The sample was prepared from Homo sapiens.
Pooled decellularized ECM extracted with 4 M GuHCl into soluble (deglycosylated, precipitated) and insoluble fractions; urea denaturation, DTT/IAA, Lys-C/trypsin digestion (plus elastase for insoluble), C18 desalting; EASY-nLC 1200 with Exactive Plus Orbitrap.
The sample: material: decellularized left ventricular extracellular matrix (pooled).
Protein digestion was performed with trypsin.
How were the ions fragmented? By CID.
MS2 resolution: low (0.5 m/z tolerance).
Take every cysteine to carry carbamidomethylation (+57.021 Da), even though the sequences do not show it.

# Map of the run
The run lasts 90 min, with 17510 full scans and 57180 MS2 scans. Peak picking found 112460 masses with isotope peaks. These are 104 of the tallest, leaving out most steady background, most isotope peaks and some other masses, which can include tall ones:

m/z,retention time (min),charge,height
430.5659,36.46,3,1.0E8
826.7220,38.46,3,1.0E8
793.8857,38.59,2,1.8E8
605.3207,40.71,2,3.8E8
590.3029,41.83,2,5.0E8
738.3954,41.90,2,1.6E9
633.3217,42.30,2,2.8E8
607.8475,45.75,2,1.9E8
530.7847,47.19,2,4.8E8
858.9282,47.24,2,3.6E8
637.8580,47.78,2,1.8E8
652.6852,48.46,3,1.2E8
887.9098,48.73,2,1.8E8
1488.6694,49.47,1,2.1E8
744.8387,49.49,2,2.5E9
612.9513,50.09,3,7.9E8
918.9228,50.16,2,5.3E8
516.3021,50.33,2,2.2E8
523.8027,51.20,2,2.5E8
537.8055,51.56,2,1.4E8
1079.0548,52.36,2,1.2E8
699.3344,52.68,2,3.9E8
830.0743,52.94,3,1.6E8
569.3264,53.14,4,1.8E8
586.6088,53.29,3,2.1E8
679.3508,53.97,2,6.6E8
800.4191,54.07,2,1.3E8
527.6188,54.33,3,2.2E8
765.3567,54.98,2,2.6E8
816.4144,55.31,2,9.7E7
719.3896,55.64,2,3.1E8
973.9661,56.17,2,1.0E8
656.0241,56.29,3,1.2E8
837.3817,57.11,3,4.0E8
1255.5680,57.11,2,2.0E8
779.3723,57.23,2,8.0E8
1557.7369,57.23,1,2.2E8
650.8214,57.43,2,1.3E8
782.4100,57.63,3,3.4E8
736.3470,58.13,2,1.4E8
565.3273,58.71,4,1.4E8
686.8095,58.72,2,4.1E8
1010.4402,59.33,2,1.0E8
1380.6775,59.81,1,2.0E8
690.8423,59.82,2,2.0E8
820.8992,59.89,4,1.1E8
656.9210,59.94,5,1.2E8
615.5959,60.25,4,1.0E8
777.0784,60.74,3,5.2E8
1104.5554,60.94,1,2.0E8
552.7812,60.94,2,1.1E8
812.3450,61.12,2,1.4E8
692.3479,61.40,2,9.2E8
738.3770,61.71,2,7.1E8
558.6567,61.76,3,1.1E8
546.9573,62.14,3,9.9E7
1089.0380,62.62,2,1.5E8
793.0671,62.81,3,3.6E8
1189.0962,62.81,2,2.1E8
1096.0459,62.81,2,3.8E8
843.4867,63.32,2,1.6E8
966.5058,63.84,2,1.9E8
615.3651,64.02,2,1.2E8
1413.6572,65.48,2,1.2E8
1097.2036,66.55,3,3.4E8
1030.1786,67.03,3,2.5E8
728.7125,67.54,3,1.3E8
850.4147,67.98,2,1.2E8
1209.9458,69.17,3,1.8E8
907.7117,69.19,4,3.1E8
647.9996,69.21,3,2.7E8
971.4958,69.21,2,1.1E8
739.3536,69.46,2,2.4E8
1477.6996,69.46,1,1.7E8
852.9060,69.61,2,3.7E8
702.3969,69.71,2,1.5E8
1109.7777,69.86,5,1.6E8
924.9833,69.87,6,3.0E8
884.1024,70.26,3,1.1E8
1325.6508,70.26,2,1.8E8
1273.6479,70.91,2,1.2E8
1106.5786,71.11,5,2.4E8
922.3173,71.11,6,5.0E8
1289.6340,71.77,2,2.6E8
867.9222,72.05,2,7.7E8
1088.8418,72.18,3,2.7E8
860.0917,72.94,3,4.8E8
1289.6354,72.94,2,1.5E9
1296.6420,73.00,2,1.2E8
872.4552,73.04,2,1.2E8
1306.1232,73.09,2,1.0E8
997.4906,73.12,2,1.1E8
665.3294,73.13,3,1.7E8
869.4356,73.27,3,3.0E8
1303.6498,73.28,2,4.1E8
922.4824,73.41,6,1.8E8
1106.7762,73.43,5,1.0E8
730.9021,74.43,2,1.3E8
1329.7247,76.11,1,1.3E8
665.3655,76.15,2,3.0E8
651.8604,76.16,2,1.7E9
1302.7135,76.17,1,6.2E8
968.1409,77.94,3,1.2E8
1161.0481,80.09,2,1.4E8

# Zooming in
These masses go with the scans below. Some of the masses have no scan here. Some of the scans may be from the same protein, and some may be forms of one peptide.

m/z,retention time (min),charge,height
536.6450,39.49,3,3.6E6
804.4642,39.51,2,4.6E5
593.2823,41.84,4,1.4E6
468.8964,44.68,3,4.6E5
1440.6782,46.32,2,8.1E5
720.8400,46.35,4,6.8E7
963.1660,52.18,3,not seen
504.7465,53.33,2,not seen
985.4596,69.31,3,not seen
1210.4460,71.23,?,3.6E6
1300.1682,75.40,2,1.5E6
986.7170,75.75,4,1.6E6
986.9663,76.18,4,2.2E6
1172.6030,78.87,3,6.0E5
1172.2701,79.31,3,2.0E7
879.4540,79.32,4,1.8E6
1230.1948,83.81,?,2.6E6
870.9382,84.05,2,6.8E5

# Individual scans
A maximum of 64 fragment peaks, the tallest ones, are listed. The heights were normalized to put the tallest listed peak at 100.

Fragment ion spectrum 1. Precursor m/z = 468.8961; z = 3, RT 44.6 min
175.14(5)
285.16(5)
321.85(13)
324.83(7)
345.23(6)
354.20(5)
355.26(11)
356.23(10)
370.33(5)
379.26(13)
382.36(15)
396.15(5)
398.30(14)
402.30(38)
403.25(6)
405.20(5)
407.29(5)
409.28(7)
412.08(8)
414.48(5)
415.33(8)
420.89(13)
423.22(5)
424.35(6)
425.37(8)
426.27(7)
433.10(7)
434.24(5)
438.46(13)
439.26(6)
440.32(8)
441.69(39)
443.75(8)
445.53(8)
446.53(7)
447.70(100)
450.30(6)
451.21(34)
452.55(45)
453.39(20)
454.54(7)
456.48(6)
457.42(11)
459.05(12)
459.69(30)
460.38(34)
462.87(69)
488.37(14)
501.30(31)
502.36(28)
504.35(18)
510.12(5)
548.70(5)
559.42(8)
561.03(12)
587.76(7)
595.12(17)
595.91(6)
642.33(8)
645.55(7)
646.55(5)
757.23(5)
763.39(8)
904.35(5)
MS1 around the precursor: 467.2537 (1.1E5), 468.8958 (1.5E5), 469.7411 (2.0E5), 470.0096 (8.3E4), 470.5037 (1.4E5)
Peptide call: FHLPM[Oxidation]DM[Oxidation]VNIR [99%]
From: Nebulin-related-anchoring protein (NRAP, Q86VF7)
Fragment ions: 175.14 y1+, 402.30 y3+, 501.30 y4+, 324.83 y5++, 763.39 y6+, 382.36 y6++, 504.35 y8++, 561.03 y9++, 285.16 b2+, 398.30 b3+, 642.33 b5+, 321.85 b5++, 757.23 b6+, 379.26 b6++, 904.35 b7+, 452.55 b7++, 559.42 b9++, 443.75 b7-H2O++, 462.87 parent-H2O+++, 403.25 y3+ isotope

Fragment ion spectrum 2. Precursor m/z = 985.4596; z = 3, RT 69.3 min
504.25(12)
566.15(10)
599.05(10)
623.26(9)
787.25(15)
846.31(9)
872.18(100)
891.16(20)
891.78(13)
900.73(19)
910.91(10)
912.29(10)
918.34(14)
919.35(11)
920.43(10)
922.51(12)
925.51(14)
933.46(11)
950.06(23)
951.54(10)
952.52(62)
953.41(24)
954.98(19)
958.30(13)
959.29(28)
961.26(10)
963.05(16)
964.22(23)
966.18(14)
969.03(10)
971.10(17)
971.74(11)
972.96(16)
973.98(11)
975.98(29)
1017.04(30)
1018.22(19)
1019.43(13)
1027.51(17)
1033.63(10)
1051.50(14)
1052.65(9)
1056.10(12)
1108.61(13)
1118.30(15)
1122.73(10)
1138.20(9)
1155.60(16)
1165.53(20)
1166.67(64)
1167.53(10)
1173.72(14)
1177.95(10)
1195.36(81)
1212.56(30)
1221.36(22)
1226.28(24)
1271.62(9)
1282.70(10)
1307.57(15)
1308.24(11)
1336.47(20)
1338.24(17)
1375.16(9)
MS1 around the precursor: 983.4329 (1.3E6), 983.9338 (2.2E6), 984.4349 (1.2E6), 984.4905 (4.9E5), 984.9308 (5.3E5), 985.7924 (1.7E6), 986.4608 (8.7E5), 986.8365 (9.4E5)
Peptide call: GPEGPQGPP[Oxidation]GHQGPP[Oxidation]GPDECEILDIIMK [35%]
From: Collagen alpha-1(VI) chain (COL6A1, P12109), if the peptide is right
Fragment ions: 504.25 y4+, 872.18 y15++, 900.73 y16++, 1118.30 y20++, 1166.67 y21++, 1195.36 y22++, 1307.57 y24++, 1336.47 y25++, 566.15 b6+, 623.26 b7+, 1027.51 b11+, 1155.60 b12+, 1212.56 b13+, 910.91 b19++, 1226.28 b24++, 1282.70 b25++

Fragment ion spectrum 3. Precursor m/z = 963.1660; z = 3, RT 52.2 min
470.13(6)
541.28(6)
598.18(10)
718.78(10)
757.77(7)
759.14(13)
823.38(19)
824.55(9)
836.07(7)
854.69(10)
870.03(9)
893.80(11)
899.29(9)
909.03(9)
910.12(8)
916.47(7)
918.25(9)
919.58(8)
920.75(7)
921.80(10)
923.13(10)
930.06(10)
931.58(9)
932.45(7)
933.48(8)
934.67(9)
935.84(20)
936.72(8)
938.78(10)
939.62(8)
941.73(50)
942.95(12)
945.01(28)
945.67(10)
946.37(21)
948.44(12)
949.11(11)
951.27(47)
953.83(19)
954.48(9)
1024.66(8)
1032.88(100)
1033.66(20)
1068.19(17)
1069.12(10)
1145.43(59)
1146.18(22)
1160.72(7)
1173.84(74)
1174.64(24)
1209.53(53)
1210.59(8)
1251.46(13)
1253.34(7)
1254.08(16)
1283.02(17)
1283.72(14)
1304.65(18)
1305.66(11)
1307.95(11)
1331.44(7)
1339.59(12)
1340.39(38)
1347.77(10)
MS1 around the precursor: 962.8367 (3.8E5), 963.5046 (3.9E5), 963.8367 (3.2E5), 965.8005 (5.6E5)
Peptide call: AHNM[Oxidation]AGPGAPVTTTEPVTVQEILQRPR via the M+1 peak [85%]
From: Myosin-binding protein C, cardiac-type (MYBPC3, Q14896)
Fragment ions: 934.67 y16++, 1032.88 y18++, 1068.19 y19++, 1145.43 y21++, 1173.84 y22++, 1209.53 y23++, 1283.02 y24++, 1339.59 y25++, 470.13 b4+, 541.28 b5+, 598.18 b6+, 823.38 b9+, 1304.65 b14-H2O+, 1347.77 b26-H2O++, 1305.66 b14-H2O+ isotope

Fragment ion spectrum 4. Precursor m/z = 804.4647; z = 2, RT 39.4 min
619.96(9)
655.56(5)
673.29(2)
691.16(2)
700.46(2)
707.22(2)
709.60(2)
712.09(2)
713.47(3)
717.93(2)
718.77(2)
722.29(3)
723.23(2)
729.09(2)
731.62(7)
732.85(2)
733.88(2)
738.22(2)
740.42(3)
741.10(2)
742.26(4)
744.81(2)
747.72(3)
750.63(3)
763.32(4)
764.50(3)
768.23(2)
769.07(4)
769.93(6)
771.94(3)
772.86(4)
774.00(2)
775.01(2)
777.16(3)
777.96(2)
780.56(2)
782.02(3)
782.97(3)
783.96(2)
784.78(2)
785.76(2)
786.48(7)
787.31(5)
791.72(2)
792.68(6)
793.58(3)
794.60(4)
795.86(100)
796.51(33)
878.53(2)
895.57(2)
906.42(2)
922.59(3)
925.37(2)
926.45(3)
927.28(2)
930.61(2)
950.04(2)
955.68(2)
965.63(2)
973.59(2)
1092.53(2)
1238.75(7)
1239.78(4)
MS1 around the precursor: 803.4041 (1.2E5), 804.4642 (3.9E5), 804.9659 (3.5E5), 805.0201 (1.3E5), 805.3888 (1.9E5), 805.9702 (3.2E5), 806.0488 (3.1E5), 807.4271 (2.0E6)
Peptide call: QGLAPSQGRPGLSLVK [85%]
From: Collagen alpha-1(VI) chain (COL6A1, P12109)
Fragment ions: 713.47 y7+, 1238.75 y12+, 619.96 y12++, 895.57 b9+, 795.86 parent-H2O++, 1239.78 y12+ isotope

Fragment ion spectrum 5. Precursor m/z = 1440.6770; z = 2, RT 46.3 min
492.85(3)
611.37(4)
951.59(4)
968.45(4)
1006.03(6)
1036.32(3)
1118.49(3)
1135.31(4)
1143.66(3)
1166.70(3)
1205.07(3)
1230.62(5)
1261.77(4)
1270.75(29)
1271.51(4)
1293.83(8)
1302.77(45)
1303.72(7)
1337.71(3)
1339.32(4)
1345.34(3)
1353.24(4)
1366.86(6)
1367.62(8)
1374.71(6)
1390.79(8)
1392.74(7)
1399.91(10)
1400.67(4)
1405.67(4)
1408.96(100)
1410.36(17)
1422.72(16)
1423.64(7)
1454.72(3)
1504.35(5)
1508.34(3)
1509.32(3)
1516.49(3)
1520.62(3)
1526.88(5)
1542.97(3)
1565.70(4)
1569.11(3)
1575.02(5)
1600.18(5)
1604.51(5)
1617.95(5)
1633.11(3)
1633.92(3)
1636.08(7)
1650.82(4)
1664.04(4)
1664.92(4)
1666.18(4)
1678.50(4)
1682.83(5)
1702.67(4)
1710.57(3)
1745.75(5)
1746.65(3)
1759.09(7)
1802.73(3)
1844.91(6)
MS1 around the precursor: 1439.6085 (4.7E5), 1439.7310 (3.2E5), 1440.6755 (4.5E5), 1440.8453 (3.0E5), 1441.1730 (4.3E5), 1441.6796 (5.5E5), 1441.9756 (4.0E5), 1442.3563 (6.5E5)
Peptide call: FEPGQSYAGVVQYSHSQM[Oxidation]QEHVSLR [99%]
From: Collagen alpha-1(VI) chain (COL6A1, P12109)
Fragment ions: 611.37 y5+, 1143.66 y9+, 1230.62 y10+, 1367.62 y11+, 1454.72 y12+, 1745.75 y14+, 1844.91 y15+, 1302.77 y23++, 1650.82 b15+, 1293.83 y23-H2O++, 1118.49 b11-NH3+, 1746.65 y14+ isotope

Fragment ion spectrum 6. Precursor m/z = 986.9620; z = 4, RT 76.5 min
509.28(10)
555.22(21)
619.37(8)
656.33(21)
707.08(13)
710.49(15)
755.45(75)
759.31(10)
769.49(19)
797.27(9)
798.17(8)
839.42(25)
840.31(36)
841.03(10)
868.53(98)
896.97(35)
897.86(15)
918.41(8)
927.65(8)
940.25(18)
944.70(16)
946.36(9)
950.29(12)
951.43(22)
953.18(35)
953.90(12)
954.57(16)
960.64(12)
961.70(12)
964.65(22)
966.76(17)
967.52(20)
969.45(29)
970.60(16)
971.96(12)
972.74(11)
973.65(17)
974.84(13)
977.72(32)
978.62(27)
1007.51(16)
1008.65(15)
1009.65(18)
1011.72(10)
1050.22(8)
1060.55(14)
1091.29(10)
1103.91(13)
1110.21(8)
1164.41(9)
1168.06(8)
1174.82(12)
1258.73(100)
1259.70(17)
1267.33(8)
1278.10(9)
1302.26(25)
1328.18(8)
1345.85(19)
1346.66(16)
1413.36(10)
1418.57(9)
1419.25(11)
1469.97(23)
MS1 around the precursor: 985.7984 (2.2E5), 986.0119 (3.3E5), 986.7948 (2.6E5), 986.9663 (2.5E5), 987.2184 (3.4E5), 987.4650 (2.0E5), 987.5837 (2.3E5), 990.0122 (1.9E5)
Peptide call: CPDYTCPITFSSPADITILLDGSASVGSHN[Deamidated]FDTTKR [65%]
From: Collagen alpha-1(VI) chain (COL6A1, P12109), if the peptide is right
Fragment ions: 840.31 y16++, 896.97 y17++, 953.18 y18++, 1060.55 y20++, 1174.82 y22++, 1258.73 y24++, 1302.26 y25++, 868.53 y25+++, 1345.85 y26++, 1419.25 y27++, 1469.97 y28++, 797.27 b6+, 1007.51 b8+

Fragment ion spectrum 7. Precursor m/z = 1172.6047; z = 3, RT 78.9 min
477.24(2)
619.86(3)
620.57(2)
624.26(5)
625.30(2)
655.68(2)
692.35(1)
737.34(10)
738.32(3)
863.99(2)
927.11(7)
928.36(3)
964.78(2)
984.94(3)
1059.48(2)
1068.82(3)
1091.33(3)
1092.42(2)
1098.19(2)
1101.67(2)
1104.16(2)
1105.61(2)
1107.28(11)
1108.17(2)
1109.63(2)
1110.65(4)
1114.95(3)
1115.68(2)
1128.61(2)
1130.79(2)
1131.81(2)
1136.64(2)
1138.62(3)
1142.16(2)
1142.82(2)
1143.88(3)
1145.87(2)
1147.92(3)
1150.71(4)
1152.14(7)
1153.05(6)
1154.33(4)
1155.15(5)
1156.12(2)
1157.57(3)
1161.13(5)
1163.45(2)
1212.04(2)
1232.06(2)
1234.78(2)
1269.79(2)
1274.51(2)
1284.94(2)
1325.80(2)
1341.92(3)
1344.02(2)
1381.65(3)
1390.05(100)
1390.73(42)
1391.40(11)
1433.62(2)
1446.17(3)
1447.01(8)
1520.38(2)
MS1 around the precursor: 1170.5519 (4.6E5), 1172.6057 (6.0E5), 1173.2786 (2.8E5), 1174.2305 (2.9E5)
Peptide call: DVFDFIPGSDQLNVISCQ[Deamidated]GLAPSQGRPGLSLVK [15%]; else DVFDFIPGSDQLNVISCQGLAPSQ[Deamidated]GRPGLSLVK [15%]; else DVFDFIPGSDQLN[Deamidated]VISCQGLAPSQGRPGLSLVK [5%]
Positional isomers that this scan does not fully resolve.
From: Collagen alpha-1(VI) chain (COL6A1, P12109), if the peptide is right
Fragment ions (first sequence): 928.36 y18++, 984.94 y19++, 1341.92 y26++, 1390.05 y27++, 1447.01 y28++, 1520.38 y29++, 624.26 b5+, 737.34 b6+, 625.30 b5+ isotope, 738.32 b6+ isotope

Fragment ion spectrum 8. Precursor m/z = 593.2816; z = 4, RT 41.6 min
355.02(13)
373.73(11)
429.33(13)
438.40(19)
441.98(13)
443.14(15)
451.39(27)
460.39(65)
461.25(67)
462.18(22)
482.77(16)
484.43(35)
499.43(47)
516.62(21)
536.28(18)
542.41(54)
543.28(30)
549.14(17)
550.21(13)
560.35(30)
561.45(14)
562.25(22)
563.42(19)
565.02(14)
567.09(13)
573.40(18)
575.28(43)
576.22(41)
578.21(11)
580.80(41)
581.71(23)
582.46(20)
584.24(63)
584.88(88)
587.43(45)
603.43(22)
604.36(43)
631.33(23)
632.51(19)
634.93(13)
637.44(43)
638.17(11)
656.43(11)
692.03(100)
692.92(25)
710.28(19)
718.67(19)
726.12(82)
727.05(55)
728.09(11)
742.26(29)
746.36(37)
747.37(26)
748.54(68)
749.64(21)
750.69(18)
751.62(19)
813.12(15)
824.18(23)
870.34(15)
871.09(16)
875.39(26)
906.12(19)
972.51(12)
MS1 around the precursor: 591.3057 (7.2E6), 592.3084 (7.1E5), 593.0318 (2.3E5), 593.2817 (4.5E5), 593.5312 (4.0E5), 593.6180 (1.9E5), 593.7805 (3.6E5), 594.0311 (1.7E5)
Peptide call: GHPLEGYKEPCGGLEDAVNEAK [99%]
From: Collagen alpha-1(VI) chain (COL6A1, P12109)
Fragment ions: 461.25 y4+, 560.35 y5+, 631.33 y6+, 746.36 y7+, 875.39 y8+, 438.40 y8++, 726.12 y20+++, 441.98 b8++, 634.93 b11++, 692.03 b13++, 748.54 b14++, 499.43 b14+++, 813.12 b15++, 870.34 b16++, 580.80 b16+++, 906.12 b17++, 604.36 b17+++, 637.44 b18+++, 462.18 y4+ isotope, 561.45 y5+ isotope

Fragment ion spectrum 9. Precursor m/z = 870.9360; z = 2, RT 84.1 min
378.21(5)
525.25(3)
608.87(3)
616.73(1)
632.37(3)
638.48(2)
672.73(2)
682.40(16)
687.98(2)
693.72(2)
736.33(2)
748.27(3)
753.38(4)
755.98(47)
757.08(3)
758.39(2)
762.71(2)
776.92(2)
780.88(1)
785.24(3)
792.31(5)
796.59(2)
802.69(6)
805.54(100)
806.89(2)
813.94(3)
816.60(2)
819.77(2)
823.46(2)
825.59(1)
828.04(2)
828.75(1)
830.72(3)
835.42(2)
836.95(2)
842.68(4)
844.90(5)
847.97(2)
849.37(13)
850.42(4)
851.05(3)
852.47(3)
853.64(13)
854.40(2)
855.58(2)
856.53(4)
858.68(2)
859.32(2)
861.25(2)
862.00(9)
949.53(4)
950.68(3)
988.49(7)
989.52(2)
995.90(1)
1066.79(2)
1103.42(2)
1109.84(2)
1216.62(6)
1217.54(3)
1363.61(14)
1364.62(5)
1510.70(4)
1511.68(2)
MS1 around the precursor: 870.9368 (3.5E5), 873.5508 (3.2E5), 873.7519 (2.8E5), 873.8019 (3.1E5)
Peptide call: AVAFQDCPVDLFFVL [90%]
From: Collagen alpha-1(VI) chain (COL6A1, P12109)
Fragment ions: 378.21 y3+, 525.25 y4+, 638.48 y5+, 753.38 y6+, 852.47 y7+, 949.53 y8+, 632.37 b6+, 792.31 b7+, 988.49 b9+, 1103.42 b10+, 1216.62 b11+, 1363.61 b12+, 1510.70 b13+, 862.00 parent-H2O++, 950.68 y8+ isotope, 989.52 b9+ isotope, 1217.54 b11+ isotope, 1364.62 b12+ isotope, 1511.68 b13+ isotope

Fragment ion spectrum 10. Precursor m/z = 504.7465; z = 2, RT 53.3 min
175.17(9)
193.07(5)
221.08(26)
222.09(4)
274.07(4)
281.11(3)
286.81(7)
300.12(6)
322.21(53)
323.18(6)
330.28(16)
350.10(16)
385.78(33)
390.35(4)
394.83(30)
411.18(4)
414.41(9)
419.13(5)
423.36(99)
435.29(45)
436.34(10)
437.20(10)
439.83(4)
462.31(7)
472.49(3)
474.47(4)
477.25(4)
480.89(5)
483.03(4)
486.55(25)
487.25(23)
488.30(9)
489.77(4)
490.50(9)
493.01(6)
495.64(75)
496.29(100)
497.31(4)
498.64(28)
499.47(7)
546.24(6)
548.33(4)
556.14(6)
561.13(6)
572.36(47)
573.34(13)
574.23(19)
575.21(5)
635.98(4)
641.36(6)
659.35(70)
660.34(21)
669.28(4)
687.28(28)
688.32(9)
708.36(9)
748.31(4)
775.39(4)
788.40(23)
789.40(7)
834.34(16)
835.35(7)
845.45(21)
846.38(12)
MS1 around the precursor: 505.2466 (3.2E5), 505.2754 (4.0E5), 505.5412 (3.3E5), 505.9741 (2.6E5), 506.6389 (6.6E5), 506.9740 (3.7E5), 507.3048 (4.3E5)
Peptide call: YGESHLFR [99%]
From: Collagen alpha-1(VI) chain (COL6A1, P12109)
Fragment ions: 175.17 y1+, 322.21 y2+, 435.29 y3+, 572.36 y4+, 286.81 y4++, 659.35 y5+, 330.28 y5++, 788.40 y6+, 394.83 y6++, 845.45 y7+, 423.36 y7++, 221.08 b2+, 350.10 b3+, 437.20 b4+, 574.23 b5+, 687.28 b6+, 834.34 b7+, 641.36 y5-H2O+, 414.41 y7-H2O++, 419.13 b4-H2O+, 556.14 b5-H2O+, 669.28 b6-H2O+, 193.07 a2+, 546.24 a5+, 495.64 parent-H2O++, 436.34 y3+ isotope, 573.34 y4+ isotope, 575.21 b5+ isotope, 660.34 y5+ isotope, 688.32 b6+ isotope, 789.40 y6+ isotope, 835.35 b7+ isotope, 846.38 y7+ isotope

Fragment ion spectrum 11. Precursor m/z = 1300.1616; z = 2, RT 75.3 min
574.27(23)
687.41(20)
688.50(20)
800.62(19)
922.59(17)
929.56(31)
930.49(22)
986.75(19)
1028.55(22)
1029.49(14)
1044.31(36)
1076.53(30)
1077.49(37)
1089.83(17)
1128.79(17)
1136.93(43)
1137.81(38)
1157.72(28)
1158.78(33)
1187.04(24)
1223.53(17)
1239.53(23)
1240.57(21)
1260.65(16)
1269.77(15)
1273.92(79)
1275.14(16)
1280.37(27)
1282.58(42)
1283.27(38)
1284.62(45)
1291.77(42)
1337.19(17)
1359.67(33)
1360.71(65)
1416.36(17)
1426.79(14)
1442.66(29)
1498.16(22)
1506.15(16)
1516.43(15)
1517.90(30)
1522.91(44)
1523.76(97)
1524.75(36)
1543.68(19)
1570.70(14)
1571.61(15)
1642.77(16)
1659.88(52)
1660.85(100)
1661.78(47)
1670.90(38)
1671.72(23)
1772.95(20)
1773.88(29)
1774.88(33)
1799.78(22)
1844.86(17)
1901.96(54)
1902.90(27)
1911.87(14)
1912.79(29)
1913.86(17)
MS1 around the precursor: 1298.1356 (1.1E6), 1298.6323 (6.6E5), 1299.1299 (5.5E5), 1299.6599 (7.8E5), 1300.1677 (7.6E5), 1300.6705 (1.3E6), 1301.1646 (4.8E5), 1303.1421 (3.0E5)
Peptide call: unidentified

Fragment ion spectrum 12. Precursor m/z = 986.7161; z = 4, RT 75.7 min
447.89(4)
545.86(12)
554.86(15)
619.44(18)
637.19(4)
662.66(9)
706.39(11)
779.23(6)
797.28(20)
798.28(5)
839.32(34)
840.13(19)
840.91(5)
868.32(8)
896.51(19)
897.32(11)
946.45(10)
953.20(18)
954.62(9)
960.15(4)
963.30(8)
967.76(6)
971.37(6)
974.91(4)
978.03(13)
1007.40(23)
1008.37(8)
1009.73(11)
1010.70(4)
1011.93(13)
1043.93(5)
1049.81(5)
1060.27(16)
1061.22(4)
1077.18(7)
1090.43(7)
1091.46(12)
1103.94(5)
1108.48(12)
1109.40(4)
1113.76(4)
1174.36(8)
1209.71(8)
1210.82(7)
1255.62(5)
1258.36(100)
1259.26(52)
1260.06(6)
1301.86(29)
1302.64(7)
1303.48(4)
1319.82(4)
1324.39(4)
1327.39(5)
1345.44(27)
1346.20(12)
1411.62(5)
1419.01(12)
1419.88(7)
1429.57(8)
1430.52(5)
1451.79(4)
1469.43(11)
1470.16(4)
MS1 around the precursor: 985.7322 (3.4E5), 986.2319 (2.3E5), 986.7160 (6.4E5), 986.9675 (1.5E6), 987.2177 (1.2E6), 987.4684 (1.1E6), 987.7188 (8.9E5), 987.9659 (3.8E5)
Peptide call: CPDYTCPITFSSPADITILLDGSASVGSHNFDTTKR [90%]
From: Collagen alpha-1(VI) chain (COL6A1, P12109)
Fragment ions: 896.51 y17++, 953.20 y18++, 1009.73 y19++, 1060.27 y20++, 1174.36 y22++, 1209.71 y23++, 1258.36 y24++, 839.32 y24+++, 1301.86 y25++, 868.32 y25+++, 1345.44 y26++, 1419.01 y27++, 946.45 y27+++, 1469.43 y28++, 637.19 b5+, 797.28 b6+, 1007.40 b8+, 1108.48 b9+, 554.86 b9++, 1255.62 b10+, 1429.57 b12+, 1077.18 b19++, 779.23 b6-H2O+, 1090.43 b9-H2O+, 798.28 b6+ isotope, 1008.37 b8+ isotope, 1109.40 b9+ isotope, 1430.52 b12+ isotope

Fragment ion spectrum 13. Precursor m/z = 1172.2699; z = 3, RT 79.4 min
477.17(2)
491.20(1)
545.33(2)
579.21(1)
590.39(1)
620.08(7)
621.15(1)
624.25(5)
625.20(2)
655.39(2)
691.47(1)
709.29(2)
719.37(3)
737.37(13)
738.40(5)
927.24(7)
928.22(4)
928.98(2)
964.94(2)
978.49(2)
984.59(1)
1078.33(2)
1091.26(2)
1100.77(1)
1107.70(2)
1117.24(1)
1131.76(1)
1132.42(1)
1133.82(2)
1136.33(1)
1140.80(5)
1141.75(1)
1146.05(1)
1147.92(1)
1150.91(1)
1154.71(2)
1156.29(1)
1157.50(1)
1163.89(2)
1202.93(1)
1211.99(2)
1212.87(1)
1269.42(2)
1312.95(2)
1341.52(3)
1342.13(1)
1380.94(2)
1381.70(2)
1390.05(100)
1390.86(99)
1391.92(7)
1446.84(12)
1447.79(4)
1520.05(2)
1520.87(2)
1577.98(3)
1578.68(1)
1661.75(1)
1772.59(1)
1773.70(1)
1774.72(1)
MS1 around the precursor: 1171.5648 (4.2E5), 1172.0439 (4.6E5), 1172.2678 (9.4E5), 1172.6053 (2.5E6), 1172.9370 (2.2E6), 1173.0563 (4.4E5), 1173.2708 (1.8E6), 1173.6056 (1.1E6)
Peptide call: DVFDFIPGSDQLNVISCQGLAPSQGRPGLSLVK [90%]
From: Collagen alpha-1(VI) chain (COL6A1, P12109)
Fragment ions: 620.08 y12++, 655.39 y13++, 1269.42 y24++, 1341.52 y26++, 1390.05 y27++, 1520.05 y29++, 477.17 b4+, 624.25 b5+, 737.37 b6+, 1380.94 y27-H2O++, 719.37 b6-H2O+, 625.20 b5+ isotope, 738.40 b6+ isotope

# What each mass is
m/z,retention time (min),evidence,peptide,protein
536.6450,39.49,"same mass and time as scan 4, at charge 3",QGLAPSQGRPGLSLVK,COL6A1
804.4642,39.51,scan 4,QGLAPSQGRPGLSLVK,COL6A1
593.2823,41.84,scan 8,GHPLEGYKEPCGGLEDAVNEAK,COL6A1
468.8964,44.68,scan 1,FHLPM[Oxidation]DM[Oxidation]VNIR,NRAP
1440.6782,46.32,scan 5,FEPGQSYAGVVQYSHSQM[Oxidation]QEHVSLR,COL6A1
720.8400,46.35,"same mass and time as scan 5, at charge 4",FEPGQSYAGVVQYSHSQM[Oxidation]QEHVSLR,COL6A1
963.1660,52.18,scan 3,AHNM[Oxidation]AGPGAPVTTTEPVTVQEILQRPR via the M+1 peak,MYBPC3
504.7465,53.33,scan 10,YGESHLFR,COL6A1
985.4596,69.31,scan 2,GPEGPQGPP[Oxidation]GHQGPP[Oxidation]GPDECEILDIIMK (only a guess),"COL6A1, if the peptide is right"
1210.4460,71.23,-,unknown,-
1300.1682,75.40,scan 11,unknown,-
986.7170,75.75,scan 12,CPDYTCPITFSSPADITILLDGSASVGSHNFDTTKR,COL6A1
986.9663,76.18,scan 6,CPDYTCPITFSSPADITILLDGSASVGSHN[Deamidated]FDTTKR (uncertain),"COL6A1, if the peptide is right"
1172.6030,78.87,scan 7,DVFDFIPGSDQLNVISCQ[Deamidated]GLAPSQGRPGLSLVK (only a guess),"COL6A1, if the peptide is right"
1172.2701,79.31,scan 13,DVFDFIPGSDQLNVISCQGLAPSQGRPGLSLVK,COL6A1
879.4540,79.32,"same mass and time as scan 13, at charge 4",DVFDFIPGSDQLNVISCQGLAPSQGRPGLSLVK,COL6A1
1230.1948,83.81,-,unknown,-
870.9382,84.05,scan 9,AVAFQDCPVDLFFVL,COL6A1

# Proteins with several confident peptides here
- Scans 4, 5, 8, 9, 10, 12 and 13: 7 peptides of Collagen alpha-1(VI) chain (COL6A1, P12109). These scans cover residues 28-42, 159-180, 653-677, 758-790, 815-850 and 998-1005 of its 1028 residues. Scans 2, 6 and 7 may belong here too.